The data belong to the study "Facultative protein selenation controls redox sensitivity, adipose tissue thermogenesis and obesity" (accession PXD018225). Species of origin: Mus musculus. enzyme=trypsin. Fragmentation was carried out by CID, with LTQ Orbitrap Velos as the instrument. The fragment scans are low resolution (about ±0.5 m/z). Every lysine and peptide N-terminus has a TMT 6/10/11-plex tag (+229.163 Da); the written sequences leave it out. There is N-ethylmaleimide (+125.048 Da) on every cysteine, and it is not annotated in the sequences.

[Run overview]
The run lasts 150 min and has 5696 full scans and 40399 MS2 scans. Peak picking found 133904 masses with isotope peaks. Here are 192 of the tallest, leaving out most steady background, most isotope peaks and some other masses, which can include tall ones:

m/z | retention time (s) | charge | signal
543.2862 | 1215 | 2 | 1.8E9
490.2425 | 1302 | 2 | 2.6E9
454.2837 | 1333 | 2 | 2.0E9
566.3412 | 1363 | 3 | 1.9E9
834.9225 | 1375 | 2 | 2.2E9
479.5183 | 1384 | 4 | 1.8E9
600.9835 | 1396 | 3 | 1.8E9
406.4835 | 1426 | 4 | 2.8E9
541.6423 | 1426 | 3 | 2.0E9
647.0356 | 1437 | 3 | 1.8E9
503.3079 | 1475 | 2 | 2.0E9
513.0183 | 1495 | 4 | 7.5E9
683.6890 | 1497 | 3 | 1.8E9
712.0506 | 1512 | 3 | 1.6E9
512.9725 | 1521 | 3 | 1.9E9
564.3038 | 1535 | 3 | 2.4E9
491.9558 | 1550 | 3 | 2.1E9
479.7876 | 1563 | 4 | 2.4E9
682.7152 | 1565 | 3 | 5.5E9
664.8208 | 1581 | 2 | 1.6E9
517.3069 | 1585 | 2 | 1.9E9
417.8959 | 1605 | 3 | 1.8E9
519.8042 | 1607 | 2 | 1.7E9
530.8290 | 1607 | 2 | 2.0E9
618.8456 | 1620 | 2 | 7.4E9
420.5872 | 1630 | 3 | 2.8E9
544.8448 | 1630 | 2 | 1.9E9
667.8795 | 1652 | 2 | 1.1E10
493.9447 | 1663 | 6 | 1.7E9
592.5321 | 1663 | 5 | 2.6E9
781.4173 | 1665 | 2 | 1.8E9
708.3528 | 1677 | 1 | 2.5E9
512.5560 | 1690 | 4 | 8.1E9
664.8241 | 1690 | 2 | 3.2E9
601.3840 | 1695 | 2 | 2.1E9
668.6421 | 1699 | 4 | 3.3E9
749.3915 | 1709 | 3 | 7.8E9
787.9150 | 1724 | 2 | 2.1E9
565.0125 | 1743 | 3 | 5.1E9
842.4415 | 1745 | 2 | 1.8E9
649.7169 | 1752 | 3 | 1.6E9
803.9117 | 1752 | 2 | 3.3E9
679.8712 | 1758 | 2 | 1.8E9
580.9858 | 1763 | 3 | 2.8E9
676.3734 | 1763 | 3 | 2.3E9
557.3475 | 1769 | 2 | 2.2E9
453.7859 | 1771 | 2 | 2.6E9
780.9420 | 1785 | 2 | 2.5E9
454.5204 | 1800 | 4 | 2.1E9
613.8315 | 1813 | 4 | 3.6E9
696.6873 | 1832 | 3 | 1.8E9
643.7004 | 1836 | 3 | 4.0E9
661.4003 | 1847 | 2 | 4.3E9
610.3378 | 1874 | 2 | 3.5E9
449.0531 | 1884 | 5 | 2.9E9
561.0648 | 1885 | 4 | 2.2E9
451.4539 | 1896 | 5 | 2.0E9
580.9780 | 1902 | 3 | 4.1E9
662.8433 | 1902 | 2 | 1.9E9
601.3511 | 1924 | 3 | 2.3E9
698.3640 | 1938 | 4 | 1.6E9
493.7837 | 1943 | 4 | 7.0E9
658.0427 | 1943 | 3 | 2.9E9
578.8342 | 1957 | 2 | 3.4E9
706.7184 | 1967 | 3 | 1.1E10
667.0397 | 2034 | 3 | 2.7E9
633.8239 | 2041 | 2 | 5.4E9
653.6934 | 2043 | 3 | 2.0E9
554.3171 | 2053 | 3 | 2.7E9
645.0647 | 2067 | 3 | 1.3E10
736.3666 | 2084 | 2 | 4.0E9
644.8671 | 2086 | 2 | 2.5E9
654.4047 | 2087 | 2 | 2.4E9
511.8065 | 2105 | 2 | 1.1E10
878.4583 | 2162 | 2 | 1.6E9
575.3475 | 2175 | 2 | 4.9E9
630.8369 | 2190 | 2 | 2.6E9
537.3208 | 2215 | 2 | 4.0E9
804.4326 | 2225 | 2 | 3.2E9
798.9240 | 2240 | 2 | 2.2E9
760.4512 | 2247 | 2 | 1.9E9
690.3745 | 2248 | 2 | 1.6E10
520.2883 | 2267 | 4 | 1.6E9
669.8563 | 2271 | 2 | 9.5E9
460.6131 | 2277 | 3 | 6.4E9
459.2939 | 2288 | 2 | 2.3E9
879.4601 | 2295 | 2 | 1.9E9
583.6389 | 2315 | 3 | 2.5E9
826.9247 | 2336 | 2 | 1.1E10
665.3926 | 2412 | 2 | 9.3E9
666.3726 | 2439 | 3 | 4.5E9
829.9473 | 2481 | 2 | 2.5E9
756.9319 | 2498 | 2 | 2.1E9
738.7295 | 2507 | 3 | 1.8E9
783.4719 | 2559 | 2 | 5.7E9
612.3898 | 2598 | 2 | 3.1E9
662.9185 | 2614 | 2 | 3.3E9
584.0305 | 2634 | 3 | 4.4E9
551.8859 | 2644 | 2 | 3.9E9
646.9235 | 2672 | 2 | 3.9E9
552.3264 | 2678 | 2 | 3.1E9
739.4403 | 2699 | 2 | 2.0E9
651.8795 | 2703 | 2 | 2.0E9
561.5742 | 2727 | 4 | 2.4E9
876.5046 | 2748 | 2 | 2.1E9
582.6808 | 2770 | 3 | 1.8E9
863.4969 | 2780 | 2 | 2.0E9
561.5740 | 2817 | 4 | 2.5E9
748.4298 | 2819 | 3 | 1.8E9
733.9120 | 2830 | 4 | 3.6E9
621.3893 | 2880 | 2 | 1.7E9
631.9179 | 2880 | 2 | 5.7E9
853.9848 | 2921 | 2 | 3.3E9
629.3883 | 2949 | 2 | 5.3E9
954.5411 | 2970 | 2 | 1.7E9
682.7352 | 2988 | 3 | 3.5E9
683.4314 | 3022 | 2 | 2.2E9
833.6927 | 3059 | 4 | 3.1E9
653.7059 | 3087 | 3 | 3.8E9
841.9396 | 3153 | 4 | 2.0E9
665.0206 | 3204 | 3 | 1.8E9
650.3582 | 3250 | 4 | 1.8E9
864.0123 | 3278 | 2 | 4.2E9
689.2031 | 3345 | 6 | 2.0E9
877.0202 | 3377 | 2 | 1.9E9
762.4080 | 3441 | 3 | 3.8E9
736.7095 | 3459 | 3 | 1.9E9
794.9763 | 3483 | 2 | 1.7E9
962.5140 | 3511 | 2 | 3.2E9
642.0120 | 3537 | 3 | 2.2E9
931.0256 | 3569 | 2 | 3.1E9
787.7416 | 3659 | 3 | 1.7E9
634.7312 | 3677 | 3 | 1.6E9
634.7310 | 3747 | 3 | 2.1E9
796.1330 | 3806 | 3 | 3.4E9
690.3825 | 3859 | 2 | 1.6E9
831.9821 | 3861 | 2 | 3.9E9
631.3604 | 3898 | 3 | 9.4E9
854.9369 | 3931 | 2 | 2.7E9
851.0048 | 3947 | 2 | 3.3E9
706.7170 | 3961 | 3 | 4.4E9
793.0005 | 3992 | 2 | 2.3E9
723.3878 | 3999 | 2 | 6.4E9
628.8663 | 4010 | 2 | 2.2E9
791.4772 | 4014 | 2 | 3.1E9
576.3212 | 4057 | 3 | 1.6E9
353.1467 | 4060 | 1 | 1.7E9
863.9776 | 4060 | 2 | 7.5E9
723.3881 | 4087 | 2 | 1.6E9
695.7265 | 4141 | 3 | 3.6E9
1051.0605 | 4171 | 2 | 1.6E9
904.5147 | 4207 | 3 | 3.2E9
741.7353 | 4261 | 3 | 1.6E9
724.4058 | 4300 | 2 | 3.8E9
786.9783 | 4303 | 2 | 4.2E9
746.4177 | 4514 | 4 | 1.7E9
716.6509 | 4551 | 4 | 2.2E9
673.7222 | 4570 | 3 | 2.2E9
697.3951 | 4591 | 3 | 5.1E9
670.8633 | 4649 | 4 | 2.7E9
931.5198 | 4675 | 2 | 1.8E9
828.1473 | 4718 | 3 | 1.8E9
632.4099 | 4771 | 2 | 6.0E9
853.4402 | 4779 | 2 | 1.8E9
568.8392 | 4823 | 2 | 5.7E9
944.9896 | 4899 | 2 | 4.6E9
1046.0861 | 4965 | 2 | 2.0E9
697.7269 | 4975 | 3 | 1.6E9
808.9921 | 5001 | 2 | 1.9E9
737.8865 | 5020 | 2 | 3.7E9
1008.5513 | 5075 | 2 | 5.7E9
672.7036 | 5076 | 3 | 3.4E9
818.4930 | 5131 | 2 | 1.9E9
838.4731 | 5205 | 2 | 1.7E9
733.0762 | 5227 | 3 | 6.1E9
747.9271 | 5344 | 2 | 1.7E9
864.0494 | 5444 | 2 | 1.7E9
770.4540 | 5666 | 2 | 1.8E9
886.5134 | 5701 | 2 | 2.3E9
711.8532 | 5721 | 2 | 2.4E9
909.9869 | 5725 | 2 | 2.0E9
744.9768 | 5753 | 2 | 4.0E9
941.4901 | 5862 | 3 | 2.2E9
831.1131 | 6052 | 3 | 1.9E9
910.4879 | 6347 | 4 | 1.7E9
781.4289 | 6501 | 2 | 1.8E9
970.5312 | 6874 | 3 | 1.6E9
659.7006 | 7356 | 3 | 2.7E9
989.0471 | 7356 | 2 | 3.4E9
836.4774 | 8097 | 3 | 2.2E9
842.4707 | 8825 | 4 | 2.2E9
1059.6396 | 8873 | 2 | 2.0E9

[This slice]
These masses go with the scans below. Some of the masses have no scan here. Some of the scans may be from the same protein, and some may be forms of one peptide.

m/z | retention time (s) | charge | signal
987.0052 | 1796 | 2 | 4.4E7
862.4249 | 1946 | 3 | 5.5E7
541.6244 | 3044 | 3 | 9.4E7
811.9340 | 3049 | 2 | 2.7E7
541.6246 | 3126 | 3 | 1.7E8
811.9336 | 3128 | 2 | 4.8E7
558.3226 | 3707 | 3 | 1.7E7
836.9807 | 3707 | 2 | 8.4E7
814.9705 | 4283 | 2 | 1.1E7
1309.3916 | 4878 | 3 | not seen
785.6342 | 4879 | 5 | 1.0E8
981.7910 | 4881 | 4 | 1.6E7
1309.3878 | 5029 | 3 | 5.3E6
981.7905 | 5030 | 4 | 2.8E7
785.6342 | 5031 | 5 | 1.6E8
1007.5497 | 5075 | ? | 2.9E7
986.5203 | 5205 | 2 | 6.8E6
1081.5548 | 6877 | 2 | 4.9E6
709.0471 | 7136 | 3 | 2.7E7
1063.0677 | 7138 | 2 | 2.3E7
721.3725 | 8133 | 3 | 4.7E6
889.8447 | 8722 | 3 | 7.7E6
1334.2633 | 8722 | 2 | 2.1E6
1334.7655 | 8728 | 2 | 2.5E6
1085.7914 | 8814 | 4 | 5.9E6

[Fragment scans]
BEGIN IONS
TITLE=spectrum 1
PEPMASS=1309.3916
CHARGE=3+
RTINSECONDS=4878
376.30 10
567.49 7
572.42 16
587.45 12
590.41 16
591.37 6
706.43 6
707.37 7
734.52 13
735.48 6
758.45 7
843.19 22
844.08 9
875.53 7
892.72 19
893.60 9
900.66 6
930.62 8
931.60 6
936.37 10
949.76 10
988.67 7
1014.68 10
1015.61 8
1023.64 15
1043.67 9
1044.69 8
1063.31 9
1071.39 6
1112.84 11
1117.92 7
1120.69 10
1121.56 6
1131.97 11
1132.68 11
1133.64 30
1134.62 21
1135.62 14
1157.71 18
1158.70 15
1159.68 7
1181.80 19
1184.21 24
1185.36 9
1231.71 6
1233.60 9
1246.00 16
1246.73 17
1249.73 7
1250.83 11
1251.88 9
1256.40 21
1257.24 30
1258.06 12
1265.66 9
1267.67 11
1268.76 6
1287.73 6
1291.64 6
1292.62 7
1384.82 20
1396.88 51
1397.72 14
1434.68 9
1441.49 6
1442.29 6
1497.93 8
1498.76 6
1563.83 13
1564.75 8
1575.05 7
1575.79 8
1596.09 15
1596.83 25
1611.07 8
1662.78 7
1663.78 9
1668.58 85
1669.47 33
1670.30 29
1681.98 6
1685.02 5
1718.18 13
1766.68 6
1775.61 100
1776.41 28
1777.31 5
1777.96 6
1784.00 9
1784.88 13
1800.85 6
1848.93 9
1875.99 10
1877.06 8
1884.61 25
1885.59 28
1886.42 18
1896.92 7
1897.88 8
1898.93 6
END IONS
Peaks accounted for:
- y1 +K, 376.30
- y3 +VD, 590.41
- y6 +KAD, 1133.64
- y6++, 567.49
- y9 +EGD, 1434.68
- y10 +E, 1563.83
- y11 +V, 1662.78
- y12++ +H, 900.66
- y13++ +C, 1014.68
- y14++ +I, 1071.39
- y15++ +V, 1120.69
- y17++ +EE, 1249.73
- b1 +K, 587.45
- b2 +F, 734.52
- b4 +PV, 930.62
- b5 +L, 1043.67
- b12, 1784.88
- b13++ +I, 949.76
- b15++ +CH, 1131.97
- b16++ +V, 1181.80
- b17++ +E, 1246.00
- b20++ +EGD, 1396.88
- b21++ +K, 1575.79
- b22++ +A, 1611.07
- b23++ +D, 1668.58
- b23+++, 1112.84
- b24++ +V, 1718.18
- b25++ +D, 1775.61
- b25+++, 1184.21
- y3-H2O, 572.42
- y5-H2O, 758.45
- y7-NH3, 1231.71
- y8-H2O, 1287.73
- a2, 706.43
- y3 M+1, 591.37
- b2 M+1, 735.48
- b4 M+1, 931.60
- b5 M+1, 1044.69
- y6 M+1, 1134.62
- y10 M+1, 1564.75
- y11 M+1, 1663.78
Potential peptides:
  KFPVLN(deam)PATEEVICHVEEGDKADVDK via the M+1 peak (prob. 90%)

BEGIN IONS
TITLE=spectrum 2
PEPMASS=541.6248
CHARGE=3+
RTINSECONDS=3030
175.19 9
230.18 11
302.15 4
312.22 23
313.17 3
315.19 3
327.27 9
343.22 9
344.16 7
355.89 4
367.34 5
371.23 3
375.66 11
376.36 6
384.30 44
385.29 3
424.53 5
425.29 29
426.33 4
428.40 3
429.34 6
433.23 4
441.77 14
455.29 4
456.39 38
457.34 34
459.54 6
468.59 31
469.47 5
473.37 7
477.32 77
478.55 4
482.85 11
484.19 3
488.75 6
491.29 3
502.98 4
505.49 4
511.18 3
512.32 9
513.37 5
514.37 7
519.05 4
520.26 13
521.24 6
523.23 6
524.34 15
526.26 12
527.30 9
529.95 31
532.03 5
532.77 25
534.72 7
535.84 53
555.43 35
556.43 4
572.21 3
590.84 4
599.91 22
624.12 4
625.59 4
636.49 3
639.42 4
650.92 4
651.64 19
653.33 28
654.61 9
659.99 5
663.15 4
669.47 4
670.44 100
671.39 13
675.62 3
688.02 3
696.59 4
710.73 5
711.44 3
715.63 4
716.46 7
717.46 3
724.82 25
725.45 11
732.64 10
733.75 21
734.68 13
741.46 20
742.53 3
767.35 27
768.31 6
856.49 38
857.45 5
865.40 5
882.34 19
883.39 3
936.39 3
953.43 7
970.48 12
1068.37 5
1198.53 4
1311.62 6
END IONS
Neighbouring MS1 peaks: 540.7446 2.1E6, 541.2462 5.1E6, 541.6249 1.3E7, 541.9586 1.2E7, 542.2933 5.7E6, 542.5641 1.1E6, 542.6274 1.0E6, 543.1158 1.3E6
Peaks accounted for:
- y1 +R, 175.19
- y2 +H, 312.22
- y3 +L, 425.29
- y4 +C, 653.33
- y4++, 327.27
- y5 +N, 767.35
- y5++, 384.30
- y6 +D, 882.34
- y6++, 441.77
- y7 +A, 953.43
- y7++, 477.32
- y8 +D, 1068.37
- y8++, 534.72
- b1 +L, 343.22
- b2 +L, 456.39
- b3 +V, 555.43
- b4 +D, 670.44
- b5 +A, 741.46
- b5++, 371.23
- b6 +D, 856.49
- b7 +N, 970.48
- b8 +C, 1198.53
- b8++, 599.91
- b9 +L, 1311.62
- b10++ +H, 724.82
- y6-NH3, 865.40
- a1, 315.19
- a2, 428.40
- prec-H2O+++, 535.84
- y3 M+1, 426.33
- b3 M+1, 556.43
- b4 M+1, 671.39
- b5 M+1, 742.53
- y5 M+1, 768.31
- b6 M+1, 857.45
- y6 M+1, 883.39
Potential peptides:
  LLVDADNCLHR (prob. 99%)

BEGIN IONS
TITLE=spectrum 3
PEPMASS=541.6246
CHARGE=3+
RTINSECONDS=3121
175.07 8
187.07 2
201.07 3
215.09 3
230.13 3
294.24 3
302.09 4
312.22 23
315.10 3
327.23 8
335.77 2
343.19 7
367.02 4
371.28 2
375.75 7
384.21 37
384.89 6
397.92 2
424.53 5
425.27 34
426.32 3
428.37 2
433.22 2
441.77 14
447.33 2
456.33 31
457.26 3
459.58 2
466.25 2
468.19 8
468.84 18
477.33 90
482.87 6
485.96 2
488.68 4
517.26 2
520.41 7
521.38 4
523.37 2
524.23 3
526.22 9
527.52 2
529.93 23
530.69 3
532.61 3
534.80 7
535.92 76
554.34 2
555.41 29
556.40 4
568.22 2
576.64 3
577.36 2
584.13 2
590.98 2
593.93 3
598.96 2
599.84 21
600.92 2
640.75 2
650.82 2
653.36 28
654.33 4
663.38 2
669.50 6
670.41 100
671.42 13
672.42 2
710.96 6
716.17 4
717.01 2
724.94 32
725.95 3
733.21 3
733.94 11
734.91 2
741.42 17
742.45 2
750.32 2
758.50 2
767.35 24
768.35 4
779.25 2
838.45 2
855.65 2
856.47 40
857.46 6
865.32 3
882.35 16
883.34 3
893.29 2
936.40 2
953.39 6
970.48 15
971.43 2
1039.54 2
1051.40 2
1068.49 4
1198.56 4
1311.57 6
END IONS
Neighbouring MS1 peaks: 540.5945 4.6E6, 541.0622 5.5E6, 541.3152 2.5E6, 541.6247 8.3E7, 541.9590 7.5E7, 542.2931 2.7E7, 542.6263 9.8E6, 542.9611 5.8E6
Same precursor as scan 2, but 2 min later. Shared peaks include scan 2's y5, y5++, y6, y6++, y7, y7++, y8 and y8++.
Peaks accounted for:
- y1 +R, 175.07
- y2 +H, 312.22
- y3 +L, 425.27
- y4 +C, 653.36
- y5 +N, 767.35
- y5++, 384.21
- y6 +D, 882.35
- y6++, 441.77
- y7 +A, 953.39
- y7++, 477.33
- y8 +D, 1068.49
- y8++, 534.80
- y10++ +LV, 640.75
- b1 +L, 343.19
- b2 +L, 456.33
- b3 +V, 555.41
- b4 +D, 670.41
- b5 +A, 741.42
- b5++, 371.28
- b6 +D, 856.47
- b7 +N, 970.48
- b8 +C, 1198.56
- b8++, 599.84
- b9 +L, 1311.57
- b10++ +H, 724.94
- y5-NH3, 750.32
- y7-NH3, 936.40
- y8-NH3++ or y8-H2O++, 526.22
- prec-H2O+++, 535.92
- y3 M+1, 426.32
- b2 M+1, 457.26
- b3 M+1, 556.40
- y4 M+1, 654.33
- b4 M+1, 671.42
- b5 M+1, 742.45
- y5 M+1, 768.35
- b6 M+1, 857.46
- y6 M+1, 883.34
- b7 M+1, 971.43
Potential peptides:
  LLVDADNCLHR (prob. 99%)

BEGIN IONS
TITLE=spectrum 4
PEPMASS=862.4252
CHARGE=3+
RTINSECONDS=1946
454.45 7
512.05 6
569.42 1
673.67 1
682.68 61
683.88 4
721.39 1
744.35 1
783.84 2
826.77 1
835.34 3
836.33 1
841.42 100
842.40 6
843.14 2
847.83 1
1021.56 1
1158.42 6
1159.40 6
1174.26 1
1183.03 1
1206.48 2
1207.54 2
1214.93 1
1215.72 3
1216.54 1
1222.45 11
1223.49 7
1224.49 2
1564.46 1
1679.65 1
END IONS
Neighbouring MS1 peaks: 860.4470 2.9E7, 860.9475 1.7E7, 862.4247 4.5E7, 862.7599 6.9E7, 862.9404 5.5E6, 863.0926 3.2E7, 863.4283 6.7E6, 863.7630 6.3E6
Peaks accounted for:
- y5++, 454.45
- y6++ +D, 512.05
- y9++ +PED, 682.68
- b4, 744.35
- b8, 1222.45
- b16++, 1206.48
- b8 M+1, 1223.49
Potential peptides:
  SYTYM(ox)ESDPEDDVYLKR (prob. 99%)

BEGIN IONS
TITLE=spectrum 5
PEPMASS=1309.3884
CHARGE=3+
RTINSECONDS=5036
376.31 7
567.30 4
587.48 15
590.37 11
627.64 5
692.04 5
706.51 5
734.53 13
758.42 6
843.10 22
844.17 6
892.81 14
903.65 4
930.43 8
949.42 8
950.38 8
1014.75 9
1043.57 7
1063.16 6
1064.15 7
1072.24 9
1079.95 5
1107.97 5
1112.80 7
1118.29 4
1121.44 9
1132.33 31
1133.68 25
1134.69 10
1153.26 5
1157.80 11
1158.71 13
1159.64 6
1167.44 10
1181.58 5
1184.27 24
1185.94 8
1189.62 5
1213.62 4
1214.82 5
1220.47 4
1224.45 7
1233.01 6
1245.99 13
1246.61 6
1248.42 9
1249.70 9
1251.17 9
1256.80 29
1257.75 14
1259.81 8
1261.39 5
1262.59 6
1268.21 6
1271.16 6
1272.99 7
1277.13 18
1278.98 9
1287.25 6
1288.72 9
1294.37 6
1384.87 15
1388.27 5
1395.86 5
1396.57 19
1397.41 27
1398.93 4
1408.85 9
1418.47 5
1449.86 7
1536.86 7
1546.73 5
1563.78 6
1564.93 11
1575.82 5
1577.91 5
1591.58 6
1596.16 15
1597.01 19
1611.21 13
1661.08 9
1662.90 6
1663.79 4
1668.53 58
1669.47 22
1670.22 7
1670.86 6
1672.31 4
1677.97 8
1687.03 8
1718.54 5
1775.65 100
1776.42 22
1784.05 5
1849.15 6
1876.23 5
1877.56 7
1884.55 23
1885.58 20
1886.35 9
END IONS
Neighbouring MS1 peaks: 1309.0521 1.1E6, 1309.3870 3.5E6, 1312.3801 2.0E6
Peaks accounted for:
- y1 +K, 376.31
- y3 +VD, 590.37
- y6 +KAD, 1133.68
- y10, 1563.78
- y11 +V, 1662.90
- y13++ +CH, 1014.75
- y17++, 1249.70
- y24++, 1596.16
- b1 +K, 587.48
- b2 +F, 734.53
- b4 +PV, 930.43
- b5 +L, 1043.57
- b6 +N(deam), 1158.71
- b13++, 949.42
- b15++ +CH, 1132.33
- b16++ +V, 1181.58
- b17++ +E, 1245.99
- b20++ +EGD, 1396.57
- b22++ +KA, 1611.21
- b23++ +D, 1668.53
- b25++ +VD, 1775.65
- b25+++, 1184.27
- y5-H2O, 758.42
- y8-NH3, 1288.72
- y25-H2O++, 1661.08
- a2, 706.51
- y6 M+1, 1134.69
- b6 M+1, 1159.64
- y11 M+1, 1663.79
Potential peptides:
  KFPVLN(deam)PATEEVICHVEEGDKADVDK via the M+1 peak (prob. 55%)
  KFPVLNPATEEVICHVEEGDKADVDK via the M+2 peak (prob. 35%)
A deamidated peptide is hard to tell from a heavier isotope of the unmodified one.

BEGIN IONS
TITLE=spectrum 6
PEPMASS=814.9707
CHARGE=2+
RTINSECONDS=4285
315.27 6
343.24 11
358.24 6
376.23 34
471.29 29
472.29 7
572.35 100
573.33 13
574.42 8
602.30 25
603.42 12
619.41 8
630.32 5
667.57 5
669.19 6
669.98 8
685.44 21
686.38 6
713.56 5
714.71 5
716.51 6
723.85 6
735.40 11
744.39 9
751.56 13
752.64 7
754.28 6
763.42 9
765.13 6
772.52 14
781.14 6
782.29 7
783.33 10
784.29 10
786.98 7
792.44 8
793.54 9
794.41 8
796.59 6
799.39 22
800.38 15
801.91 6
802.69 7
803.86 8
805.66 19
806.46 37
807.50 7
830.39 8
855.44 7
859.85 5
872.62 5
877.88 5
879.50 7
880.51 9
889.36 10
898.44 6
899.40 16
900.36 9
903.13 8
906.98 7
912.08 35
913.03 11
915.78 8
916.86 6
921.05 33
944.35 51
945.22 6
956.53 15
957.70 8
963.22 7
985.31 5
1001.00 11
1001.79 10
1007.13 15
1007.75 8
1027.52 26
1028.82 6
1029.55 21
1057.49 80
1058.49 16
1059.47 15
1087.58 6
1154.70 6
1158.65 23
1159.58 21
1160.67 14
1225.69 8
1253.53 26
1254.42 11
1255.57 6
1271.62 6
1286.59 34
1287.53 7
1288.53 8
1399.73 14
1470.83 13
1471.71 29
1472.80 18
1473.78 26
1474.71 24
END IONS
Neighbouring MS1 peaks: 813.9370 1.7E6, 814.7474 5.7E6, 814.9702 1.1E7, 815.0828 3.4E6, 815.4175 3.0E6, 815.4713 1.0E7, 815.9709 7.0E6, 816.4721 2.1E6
Peaks accounted for:
- y1 +K, 376.23
- y3 +PV, 572.35
- y4 +L, 685.44
- y5 +N, 799.39
- y6 +C, 1027.52
- y7 +M, 1158.65
- y8 +Q, 1286.59
- b1 +L, 343.24
- b2 +Q, 471.29
- b3 +M, 602.30
- b4 +C, 830.39
- b5 +N, 944.35
- b6 +L, 1057.49
- b8 +PV, 1253.53
- y1-H2O, 358.24
- a1, 315.27
- b2 M+1, 472.29
- y3 M+1, 573.33
- b3 M+1, 603.42
- y4 M+1, 686.38
- b5 M+1, 945.22
- b6 M+1, 1058.49
- y7 M+1, 1159.58
- b8 M+1, 1254.42
- y8 M+1, 1287.53
Potential peptides:
  LQMCNLPVK (prob. 99%)

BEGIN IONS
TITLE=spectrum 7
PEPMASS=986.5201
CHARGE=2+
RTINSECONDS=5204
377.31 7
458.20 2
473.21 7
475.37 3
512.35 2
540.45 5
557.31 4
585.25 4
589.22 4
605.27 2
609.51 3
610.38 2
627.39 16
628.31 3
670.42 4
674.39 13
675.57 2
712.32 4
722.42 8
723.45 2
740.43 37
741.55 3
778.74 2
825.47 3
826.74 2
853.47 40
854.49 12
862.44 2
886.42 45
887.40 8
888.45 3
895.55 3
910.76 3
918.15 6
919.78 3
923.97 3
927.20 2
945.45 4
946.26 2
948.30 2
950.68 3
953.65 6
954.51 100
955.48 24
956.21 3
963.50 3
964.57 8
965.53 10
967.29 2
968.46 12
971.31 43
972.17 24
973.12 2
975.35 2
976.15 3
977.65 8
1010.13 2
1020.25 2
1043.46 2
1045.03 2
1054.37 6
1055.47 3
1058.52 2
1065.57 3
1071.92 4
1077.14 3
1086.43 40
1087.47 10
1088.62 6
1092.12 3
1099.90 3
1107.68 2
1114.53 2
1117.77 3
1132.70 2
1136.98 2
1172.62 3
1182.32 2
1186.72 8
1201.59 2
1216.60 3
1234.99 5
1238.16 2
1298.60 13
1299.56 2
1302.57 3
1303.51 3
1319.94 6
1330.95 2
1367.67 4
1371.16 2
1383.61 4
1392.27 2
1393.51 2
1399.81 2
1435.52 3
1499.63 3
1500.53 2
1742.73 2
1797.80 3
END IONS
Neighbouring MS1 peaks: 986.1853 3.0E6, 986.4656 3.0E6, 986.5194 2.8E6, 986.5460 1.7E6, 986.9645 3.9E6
Peaks accounted for:
- y6, 674.39
- y8 +PD, 886.42
- y12, 1302.57
- b1 +C, 458.20
- b2 +V, 557.31
- b3 +L, 670.42
- b6 +TTV, 971.31
- b7 +D, 1086.43
- b9 +PD, 1298.60
- b10 +T, 1399.81
- b14, 1797.80
- a7, 1058.52
- y6 M+1, 675.57
- y8 M+1, 887.40
- b6 M+1, 972.17
- b7 M+1, 1087.47
- b9 M+1, 1299.56
- y12 M+1, 1303.51
Potential peptides:
  CVLTTVDPDTGIIDR (prob. 99%)

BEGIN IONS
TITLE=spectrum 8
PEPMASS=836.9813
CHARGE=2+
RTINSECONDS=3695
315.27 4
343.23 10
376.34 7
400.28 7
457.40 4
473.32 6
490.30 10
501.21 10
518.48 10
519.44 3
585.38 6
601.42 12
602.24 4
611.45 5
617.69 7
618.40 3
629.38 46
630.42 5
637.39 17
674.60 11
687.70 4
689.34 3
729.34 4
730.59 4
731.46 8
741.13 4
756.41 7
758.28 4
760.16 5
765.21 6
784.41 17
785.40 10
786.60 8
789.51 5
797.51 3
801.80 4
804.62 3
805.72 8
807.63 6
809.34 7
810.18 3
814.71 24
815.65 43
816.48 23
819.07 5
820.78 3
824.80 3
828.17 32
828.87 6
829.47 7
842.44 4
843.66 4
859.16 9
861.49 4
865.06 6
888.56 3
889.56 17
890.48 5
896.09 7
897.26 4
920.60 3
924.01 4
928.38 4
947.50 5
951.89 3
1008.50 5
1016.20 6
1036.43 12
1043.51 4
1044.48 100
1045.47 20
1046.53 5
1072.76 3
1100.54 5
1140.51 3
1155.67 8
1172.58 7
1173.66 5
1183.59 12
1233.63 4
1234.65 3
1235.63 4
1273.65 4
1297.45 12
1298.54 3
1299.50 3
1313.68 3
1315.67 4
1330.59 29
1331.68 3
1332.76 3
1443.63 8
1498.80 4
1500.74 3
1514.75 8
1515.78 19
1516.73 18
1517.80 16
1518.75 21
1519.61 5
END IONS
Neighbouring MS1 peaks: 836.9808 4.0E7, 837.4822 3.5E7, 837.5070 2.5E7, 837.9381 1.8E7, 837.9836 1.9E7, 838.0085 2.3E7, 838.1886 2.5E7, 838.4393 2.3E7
Peaks accounted for:
- y1 +K, 376.34
- y2 +N, 490.30
- y3 +F, 637.39
- y4 +F, 784.41
- y5 +Y, 947.50
- y6 +P, 1044.48
- y7 +Q, 1172.58
- y8 +T, 1273.65
- y9 +G, 1330.59
- b1 +L, 343.23
- b2 +G, 400.28
- b3 +T, 501.21
- b4 +Q, 629.38
- b6 +PY, 889.56
- b7 +F, 1036.43
- b8 +F, 1183.59
- y9-NH3, 1313.68
- a1, 315.27
- a4, 601.42
- a6, 861.49
- a7, 1008.50
- prec-H2O++, 828.17
- b4 M+1, 630.42
- y4 M+1, 785.40
- b6 M+1, 890.48
- y6 M+1, 1045.47
- y7 M+1, 1173.66
- y9 M+1, 1331.68
Potential peptides:
  LGTQPYFFNK (prob. 99%)

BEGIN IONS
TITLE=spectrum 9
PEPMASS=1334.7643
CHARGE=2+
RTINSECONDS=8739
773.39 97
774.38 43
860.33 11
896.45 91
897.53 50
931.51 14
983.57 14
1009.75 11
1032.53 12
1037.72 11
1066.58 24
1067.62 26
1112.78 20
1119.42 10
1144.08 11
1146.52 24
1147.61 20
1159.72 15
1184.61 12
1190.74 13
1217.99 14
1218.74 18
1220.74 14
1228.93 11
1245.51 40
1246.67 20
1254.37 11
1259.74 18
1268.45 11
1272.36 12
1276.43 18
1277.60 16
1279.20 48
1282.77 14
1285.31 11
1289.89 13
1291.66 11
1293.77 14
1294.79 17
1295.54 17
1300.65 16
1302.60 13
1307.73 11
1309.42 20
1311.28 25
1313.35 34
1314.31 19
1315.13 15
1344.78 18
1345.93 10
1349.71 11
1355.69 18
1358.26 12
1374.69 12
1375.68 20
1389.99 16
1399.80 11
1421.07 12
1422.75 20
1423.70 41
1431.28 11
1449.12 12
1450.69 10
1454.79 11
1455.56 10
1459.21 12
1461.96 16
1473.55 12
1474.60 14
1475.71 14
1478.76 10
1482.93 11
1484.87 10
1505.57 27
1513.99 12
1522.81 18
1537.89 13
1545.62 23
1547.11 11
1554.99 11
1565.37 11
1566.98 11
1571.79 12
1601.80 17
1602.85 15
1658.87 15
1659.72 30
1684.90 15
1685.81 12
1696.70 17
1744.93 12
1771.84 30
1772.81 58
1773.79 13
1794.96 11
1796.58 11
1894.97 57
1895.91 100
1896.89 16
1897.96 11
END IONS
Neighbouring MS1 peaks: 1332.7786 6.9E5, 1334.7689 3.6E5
Peaks accounted for:
- y5, 896.45
- y7 +GL, 1066.58
- y9 +VQ, 1293.77
- y10 +E, 1422.75
- y12 +YV, 1684.90
- y14 +PI, 1894.97
- b5, 773.39
- b7 +PI, 983.57
- b8 +Y, 1146.52
- b9 +V, 1245.51
- b10 +E, 1374.69
- b12 +VQ, 1601.80
- b13 +G, 1658.87
- b14 +L, 1771.84
- b5 M+1, 774.38
- y5 M+1, 897.53
- b8 M+1, 1147.61
- b9 M+1, 1246.67
- b12 M+1, 1602.85
- y12 M+1, 1685.81
Potential peptides:
  EIVSDPIYVEVQGLPYFIK via the M+1 peak (prob. 98%)

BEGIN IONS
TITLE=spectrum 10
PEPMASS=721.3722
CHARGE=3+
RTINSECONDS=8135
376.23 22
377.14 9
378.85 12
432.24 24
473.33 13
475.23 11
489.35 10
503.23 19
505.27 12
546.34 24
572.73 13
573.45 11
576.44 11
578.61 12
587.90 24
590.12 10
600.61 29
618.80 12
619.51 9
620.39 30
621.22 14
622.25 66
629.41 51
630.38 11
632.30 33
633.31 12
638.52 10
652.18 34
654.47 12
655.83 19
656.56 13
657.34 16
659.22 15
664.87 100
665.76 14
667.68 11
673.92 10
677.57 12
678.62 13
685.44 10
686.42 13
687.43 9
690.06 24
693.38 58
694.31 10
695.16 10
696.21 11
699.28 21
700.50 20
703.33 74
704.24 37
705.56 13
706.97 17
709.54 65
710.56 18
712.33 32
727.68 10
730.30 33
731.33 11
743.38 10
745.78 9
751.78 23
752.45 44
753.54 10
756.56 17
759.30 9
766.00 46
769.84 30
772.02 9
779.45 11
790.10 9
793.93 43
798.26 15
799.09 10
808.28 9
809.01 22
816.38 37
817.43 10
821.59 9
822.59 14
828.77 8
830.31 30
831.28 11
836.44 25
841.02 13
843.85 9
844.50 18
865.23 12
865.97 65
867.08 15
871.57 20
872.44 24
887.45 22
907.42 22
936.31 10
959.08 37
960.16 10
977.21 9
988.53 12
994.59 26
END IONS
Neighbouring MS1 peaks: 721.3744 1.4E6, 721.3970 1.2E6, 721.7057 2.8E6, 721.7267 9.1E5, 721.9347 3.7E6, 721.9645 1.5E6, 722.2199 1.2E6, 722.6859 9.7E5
Peaks accounted for:
- y3 +WAR, 432.24
- y4 +A, 503.23
- y5 +E, 632.30
- y6 +A, 703.33
- y7 +I, 816.38
- y8 +A, 887.45
- y9 +T, 988.53
- b4, 759.30
- b5 +L, 872.44
- b8++ +SNT, 587.90
- b9++ +T, 638.52
- b10++ +A, 673.92
- b11++ +I, 730.30
- b12++ +A, 766.00
- b13++ +E, 830.31
- b14++ +A, 865.97
- b15++ +W, 959.08
- b16++ +A, 994.59
- b9-H2O++, 629.41
- b10-H2O++, 664.87
- y5 M+1, 633.31
- y6 M+1, 704.24
- y7 M+1, 817.43
Potential peptides:
  AVCMLSNTTAIAEAWAR (prob. 99%)

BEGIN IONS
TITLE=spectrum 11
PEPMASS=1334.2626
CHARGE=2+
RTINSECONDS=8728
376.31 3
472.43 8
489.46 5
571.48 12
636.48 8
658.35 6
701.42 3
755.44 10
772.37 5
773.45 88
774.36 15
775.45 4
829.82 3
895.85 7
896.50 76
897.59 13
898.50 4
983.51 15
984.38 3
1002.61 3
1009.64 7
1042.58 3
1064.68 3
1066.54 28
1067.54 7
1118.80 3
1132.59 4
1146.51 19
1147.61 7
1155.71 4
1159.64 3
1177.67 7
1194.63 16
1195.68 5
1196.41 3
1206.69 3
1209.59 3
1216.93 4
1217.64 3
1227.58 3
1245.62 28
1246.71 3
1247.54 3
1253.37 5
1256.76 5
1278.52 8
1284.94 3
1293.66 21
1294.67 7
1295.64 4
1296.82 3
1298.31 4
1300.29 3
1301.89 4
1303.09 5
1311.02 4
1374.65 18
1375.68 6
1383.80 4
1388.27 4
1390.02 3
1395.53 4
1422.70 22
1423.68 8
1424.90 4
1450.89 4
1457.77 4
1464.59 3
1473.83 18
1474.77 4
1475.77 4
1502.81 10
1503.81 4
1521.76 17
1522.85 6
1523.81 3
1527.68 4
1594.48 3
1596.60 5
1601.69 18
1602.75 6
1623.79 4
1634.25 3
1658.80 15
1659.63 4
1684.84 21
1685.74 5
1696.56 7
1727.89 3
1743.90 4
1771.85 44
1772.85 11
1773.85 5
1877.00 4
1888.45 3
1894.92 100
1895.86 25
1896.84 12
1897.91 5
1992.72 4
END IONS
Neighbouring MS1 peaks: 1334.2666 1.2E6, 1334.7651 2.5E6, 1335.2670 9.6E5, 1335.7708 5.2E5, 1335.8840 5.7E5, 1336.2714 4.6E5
Peaks accounted for:
- y1 +K, 376.31
- y3 +FI, 636.48
- y5 +PY, 896.50
- y6 +L, 1009.64
- y7 +G, 1066.54
- y8 +Q, 1194.63
- y9 +V, 1293.66
- y10 +E, 1422.70
- y11 +V, 1521.76
- y12 +Y, 1684.84
- y14 +PI, 1894.92
- b4, 658.35
- b5 +D, 773.45
- b7 +PI, 983.51
- b8 +Y, 1146.51
- b9 +V, 1245.62
- b10 +E, 1374.65
- b11 +V, 1473.83
- b12 +Q, 1601.69
- b13 +G, 1658.80
- b14 +L, 1771.85
- y8-NH3, 1177.67
- y14-H2O, 1877.00
- b5-H2O, 755.44
- b9-H2O, 1227.58
- a9, 1217.64
- a14, 1743.90
- b5 M+1, 774.36
- y5 M+1, 897.59
- b7 M+1, 984.38
- y7 M+1, 1067.54
- b8 M+1, 1147.61
- y8 M+1, 1195.68
- b9 M+1, 1246.71
- y9 M+1, 1294.67
- b10 M+1, 1375.68
- y10 M+1, 1423.68
- b11 M+1, 1474.77
- y11 M+1, 1522.85
- b12 M+1, 1602.75
- b13 M+1, 1659.63
- y12 M+1, 1685.74
- b14 M+1, 1772.85
- y14 M+1, 1895.86
Potential peptides:
  EIVSDPIYVEVQGLPYFIK (prob. 99%)

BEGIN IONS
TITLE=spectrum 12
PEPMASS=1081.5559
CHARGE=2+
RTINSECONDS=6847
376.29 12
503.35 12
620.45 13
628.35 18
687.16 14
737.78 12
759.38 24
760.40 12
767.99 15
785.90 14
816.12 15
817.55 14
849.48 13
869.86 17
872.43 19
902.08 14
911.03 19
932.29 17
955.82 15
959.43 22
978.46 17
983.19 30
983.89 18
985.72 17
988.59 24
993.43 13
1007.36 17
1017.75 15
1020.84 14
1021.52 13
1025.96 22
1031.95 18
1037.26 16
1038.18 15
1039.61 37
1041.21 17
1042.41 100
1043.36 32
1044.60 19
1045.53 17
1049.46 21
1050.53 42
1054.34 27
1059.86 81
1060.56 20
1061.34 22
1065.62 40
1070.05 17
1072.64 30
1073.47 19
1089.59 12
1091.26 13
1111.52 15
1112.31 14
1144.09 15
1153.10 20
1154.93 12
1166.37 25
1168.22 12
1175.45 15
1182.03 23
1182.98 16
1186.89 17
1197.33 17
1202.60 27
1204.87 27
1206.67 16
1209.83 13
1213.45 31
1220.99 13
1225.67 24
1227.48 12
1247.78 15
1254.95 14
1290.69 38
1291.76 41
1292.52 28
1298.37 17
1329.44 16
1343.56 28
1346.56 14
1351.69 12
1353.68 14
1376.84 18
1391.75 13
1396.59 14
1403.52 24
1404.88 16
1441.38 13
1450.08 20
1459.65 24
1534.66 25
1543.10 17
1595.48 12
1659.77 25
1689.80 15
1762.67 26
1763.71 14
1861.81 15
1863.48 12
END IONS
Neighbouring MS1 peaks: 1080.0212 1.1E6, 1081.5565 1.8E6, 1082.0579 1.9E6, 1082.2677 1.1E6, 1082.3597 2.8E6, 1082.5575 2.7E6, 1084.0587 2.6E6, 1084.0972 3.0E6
The same neutral mass as scan 10, in a different charge state, but 21 min earlier. Shared peaks include that scan's b4, b5, y4 and y9.
Peaks accounted for:
- y4, 503.35
- y9, 988.59
- y10 +T, 1089.59
- y12 +SN, 1290.69
- y13 +L, 1403.52
- y14 +M, 1534.66
- y14++, 767.99
- y15 +C, 1762.67
- y16 +V, 1861.81
- b3 +AVC, 628.35
- b4 +M, 759.38
- b5 +L, 872.43
- b6 +S, 959.43
- b10, 1346.56
- b11 +I, 1459.65
- b13 +AE, 1659.77
- prec-H2O++, 1072.64
- b4 M+1, 760.40
- y15 M+1, 1763.71
Potential peptides:
  AVCMLSNTTAIAEAWAR (prob. 99%)

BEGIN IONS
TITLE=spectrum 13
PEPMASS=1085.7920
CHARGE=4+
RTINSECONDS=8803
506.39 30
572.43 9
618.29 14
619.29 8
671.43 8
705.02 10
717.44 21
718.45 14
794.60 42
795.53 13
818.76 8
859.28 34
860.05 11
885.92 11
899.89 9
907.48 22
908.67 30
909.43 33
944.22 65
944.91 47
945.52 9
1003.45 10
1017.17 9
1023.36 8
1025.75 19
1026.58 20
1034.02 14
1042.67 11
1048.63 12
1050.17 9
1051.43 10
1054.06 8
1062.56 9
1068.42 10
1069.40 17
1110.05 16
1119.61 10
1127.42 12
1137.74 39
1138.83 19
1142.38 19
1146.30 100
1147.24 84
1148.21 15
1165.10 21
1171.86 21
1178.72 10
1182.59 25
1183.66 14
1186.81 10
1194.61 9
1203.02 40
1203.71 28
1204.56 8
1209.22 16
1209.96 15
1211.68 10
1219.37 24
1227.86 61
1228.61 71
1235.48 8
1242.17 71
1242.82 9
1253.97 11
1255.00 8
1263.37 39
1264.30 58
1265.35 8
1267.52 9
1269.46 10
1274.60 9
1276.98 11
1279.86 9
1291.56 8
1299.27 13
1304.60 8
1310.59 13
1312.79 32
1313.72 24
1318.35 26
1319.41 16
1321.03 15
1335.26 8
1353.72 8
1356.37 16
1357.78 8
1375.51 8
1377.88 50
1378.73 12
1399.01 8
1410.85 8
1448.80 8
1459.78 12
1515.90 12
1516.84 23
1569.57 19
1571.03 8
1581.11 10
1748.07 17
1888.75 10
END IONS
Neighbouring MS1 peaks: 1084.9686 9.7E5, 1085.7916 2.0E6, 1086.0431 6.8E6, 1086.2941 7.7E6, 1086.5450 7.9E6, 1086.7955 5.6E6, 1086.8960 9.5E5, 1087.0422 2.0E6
Peaks accounted for:
- y5, 618.29
- y6 +V, 717.44
- y20++, 1146.30
- y21++ +Y, 1227.86
- y21+++, 818.76
- y22++ +A, 1263.37
- y23++ +V, 1312.79
- y26++ +NYE, 1515.90
- b2 +LY, 506.39
- b7, 1069.40
- b8 +L, 1182.59
- b9 +Q, 1310.59
- b11++ +NY, 794.60
- b13++ +EV, 908.67
- b14++ +A, 944.22
- b7-H2O, 1051.43
- b8 M+1, 1183.66
Potential peptides:
  LYPSESYLQNYEVAYPDCSPVHLISEASLVDLNTR (prob. 90%)

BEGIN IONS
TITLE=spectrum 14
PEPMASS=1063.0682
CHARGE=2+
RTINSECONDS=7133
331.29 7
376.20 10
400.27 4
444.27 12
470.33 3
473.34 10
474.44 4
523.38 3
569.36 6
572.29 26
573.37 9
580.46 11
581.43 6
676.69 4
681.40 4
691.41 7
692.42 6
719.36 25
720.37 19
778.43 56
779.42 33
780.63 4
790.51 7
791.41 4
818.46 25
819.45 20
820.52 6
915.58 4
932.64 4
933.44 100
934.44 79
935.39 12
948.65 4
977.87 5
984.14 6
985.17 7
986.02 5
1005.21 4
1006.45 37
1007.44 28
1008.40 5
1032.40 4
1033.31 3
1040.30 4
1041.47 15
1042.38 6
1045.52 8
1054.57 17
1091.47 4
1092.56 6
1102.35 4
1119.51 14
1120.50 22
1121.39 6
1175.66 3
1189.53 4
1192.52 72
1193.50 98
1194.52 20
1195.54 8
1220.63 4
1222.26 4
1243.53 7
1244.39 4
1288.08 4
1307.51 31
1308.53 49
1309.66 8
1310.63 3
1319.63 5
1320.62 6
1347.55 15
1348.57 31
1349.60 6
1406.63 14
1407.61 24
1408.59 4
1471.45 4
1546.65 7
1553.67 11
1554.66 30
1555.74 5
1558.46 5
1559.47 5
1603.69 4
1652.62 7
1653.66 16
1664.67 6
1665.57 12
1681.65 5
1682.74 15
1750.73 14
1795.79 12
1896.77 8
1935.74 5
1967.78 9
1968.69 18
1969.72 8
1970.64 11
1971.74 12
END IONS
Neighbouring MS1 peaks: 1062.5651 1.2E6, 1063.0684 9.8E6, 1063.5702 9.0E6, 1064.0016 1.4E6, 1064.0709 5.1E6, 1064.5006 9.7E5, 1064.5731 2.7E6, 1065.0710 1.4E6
Peaks accounted for:
- y1 +K, 376.20
- y2 +F, 523.38
- y3 +G, 580.46
- y4 +T, 681.40
- y5 +P, 778.43
- y6 +C, 1006.45
- y7 +W, 1192.52
- y8 +D, 1307.51
- y9 +V, 1406.63
- y10 +F, 1553.67
- b1 +T, 331.29
- b2 +I, 444.27
- b3 +Q, 572.29
- b4 +F, 719.36
- b5 +V, 818.46
- b6 +D, 933.44
- b7 +W, 1119.51
- b8 +C, 1347.55
- y11-NH3, 1664.67
- b6-H2O, 915.58
- a4, 691.41
- a5, 790.51
- a8, 1319.63
- b3 M+1, 573.37
- y5 M+1, 779.42
- y6 M+1, 1007.44
Potential peptides:
  TIQFVDWCPTGFK (prob. 99%)

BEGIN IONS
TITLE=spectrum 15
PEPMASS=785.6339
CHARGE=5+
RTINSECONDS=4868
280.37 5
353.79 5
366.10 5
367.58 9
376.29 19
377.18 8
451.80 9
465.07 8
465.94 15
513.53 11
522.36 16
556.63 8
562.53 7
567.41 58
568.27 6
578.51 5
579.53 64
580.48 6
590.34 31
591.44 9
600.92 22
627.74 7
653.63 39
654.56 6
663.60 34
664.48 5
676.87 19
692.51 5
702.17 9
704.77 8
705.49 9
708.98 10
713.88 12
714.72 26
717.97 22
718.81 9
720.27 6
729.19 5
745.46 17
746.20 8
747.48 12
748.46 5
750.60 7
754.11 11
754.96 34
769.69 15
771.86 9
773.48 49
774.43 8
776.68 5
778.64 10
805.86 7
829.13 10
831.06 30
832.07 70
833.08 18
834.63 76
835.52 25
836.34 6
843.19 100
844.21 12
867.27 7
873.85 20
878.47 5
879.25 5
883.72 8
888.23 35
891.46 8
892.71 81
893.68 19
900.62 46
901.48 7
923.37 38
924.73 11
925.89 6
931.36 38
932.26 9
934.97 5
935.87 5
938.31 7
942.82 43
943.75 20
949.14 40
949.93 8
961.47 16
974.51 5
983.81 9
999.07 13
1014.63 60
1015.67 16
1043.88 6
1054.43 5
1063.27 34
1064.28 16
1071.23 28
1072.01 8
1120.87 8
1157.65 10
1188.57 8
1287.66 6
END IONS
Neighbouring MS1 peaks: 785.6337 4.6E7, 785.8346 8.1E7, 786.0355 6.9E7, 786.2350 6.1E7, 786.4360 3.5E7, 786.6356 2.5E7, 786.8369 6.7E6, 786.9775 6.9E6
Peaks accounted for:
- y1 +K, 376.29
- y3 +VD, 590.34
- y4 +D, 705.49
- y6++ +KA, 567.41
- y8++ +GD, 653.63
- y9++ +E, 717.97
- y11++ +VE, 832.07
- y12++ +H, 900.62
- y13++ +C, 1014.63
- y13+++, 676.87
- y14++ +I, 1071.23
- y15++ +V, 1120.87
- y20+++, 923.37
- y21+++ +N, 961.47
- y22+++ +L, 999.07
- b4++, 465.94
- b5 +L, 1043.88
- b5++, 522.36
- b6 +N, 1157.65
- b6++, 579.53
- b8++ +PA, 663.60
- b9++ +T, 713.88
- b10++ +E, 778.64
- b11++ +E, 843.19
- b12++ +V, 892.71
- b13++ +I, 949.14
- b14++ +C, 1063.27
- b15+++ +H, 754.96
- b17+++ +VE, 831.06
- b20+++ +EGD, 931.36
- y8-H2O, 1287.66
- y3 M+1, 591.44
Potential peptides:
  KFPVLNPATEEVICHVEEGDKADVDK (prob. 99%)

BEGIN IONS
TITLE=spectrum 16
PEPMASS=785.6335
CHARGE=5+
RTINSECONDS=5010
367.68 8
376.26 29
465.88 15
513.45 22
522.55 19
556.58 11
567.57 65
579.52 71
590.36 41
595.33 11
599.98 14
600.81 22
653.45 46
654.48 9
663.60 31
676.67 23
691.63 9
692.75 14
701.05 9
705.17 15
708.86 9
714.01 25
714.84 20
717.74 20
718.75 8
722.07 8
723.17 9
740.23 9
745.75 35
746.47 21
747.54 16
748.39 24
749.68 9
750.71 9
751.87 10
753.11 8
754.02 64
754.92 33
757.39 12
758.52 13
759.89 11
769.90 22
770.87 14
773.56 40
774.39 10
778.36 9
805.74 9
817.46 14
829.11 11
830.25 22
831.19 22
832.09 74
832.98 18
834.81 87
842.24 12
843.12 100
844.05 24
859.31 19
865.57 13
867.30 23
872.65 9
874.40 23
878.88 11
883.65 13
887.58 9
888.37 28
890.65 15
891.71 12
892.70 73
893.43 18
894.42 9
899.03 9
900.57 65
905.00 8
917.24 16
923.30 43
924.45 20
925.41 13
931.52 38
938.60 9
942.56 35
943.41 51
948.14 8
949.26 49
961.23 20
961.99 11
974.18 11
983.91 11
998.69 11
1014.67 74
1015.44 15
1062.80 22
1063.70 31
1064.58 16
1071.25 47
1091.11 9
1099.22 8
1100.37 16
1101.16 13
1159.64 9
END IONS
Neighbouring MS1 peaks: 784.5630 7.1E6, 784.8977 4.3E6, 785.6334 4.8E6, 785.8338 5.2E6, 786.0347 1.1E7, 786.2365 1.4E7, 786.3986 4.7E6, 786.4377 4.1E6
The same precursor as scan 15, but 2 min later. Shared peaks include scan 15's y3, y6++, y8++, y11++, y12++, y13++, y14++ and y20+++.
Peaks accounted for:
- y1 +K, 376.26
- y3 +VD, 590.36
- y6++ +KAD, 567.57
- y8++ +GD, 653.45
- y11++ +VEE, 832.09
- y12++ +H, 900.57
- y13++ +C, 1014.67
- y14++ +I, 1071.25
- y20+++, 923.30
- b5++, 522.55
- b6++ +N, 579.52
- b8++ +PA, 663.60
- b11++ +TEE, 843.12
- b12++ +V, 892.70
- b13++ +I, 949.26
- b20+++, 931.52
Potential peptides:
  KFPVLNPATEEVICHVEEGDKADVDK (prob. 99%)

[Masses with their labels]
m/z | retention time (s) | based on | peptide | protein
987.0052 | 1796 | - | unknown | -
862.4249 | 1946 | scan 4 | SYTYM(ox)ESDPEDDVYLKR | Mrpl1
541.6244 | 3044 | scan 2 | LLVDADNCLHR | FAM120A
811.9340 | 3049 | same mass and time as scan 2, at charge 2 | LLVDADNCLHR | FAM120A
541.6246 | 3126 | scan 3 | LLVDADNCLHR | FAM120A
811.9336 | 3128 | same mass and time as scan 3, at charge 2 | LLVDADNCLHR | FAM120A
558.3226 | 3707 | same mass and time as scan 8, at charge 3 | LGTQPYFFNK | Mtx2
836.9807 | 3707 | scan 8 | LGTQPYFFNK | Mtx2
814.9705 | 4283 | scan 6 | LQMCNLPVK | Mtx2
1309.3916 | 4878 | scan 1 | KFPVLN(deam)PATEEVICHVEEGDKADVDK via the M+1 peak | Aldh1a7 (or a close relative)
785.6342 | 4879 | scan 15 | KFPVLNPATEEVICHVEEGDKADVDK | Aldh1a7 (or a close relative)
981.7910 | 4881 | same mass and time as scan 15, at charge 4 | KFPVLNPATEEVICHVEEGDKADVDK | Aldh1a7 (or a close relative)
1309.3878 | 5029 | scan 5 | KFPVLN(deam)PATEEVICHVEEGDKADVDK via the M+1 peak (uncertain) | Aldh1a7 (or a close relative)
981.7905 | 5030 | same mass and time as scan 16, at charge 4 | KFPVLNPATEEVICHVEEGDKADVDK | Aldh1a7 (or a close relative)
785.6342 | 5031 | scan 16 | KFPVLNPATEEVICHVEEGDKADVDK | Aldh1a7 (or a close relative)
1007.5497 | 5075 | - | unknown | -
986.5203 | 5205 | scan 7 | CVLTTVDPDTGIIDR | Mtarc2
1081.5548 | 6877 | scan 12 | AVCMLSNTTAIAEAWAR | Tuba1a (or a close relative)
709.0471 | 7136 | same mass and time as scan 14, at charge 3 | TIQFVDWCPTGFK | Tuba1a (or a close relative)
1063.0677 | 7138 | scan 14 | TIQFVDWCPTGFK | Tuba1a (or a close relative)
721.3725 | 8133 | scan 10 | AVCMLSNTTAIAEAWAR | Tuba1a (or a close relative)
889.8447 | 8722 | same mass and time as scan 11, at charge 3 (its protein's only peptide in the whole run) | EIVSDPIYVEVQGLPYFIK | Mertk (rests on one peptide)
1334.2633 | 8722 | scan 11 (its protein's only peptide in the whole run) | EIVSDPIYVEVQGLPYFIK | Mertk (rests on one peptide)
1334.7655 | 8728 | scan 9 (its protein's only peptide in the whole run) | EIVSDPIYVEVQGLPYFIK via the M+1 peak | Mertk (rests on one peptide)
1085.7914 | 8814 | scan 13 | LYPSESYLQNYEVAYPDCSPVHLISEASLVDLNTR | Mtarc2

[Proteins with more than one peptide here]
- Scans 6 and 8: 2 peptides of Metaxin-2 (Mtx2, O88441). These scans cover residues 48-56 and 197-206 of its 263 residues.
- Scans 7 and 13: 2 peptides of Mitochondrial amidoxime reducing component 2 (Mtarc2, Q922Q1). These scans cover residues 194-228 and 274-288 of its 338 residues.
- Scans 10, 12 and 14: 2 peptides of Tubulin alpha-1A chain (Tuba1a, P68369). These scans cover residues 340-352 and 374-390 of its 451 residues. Each could also come from a close relative.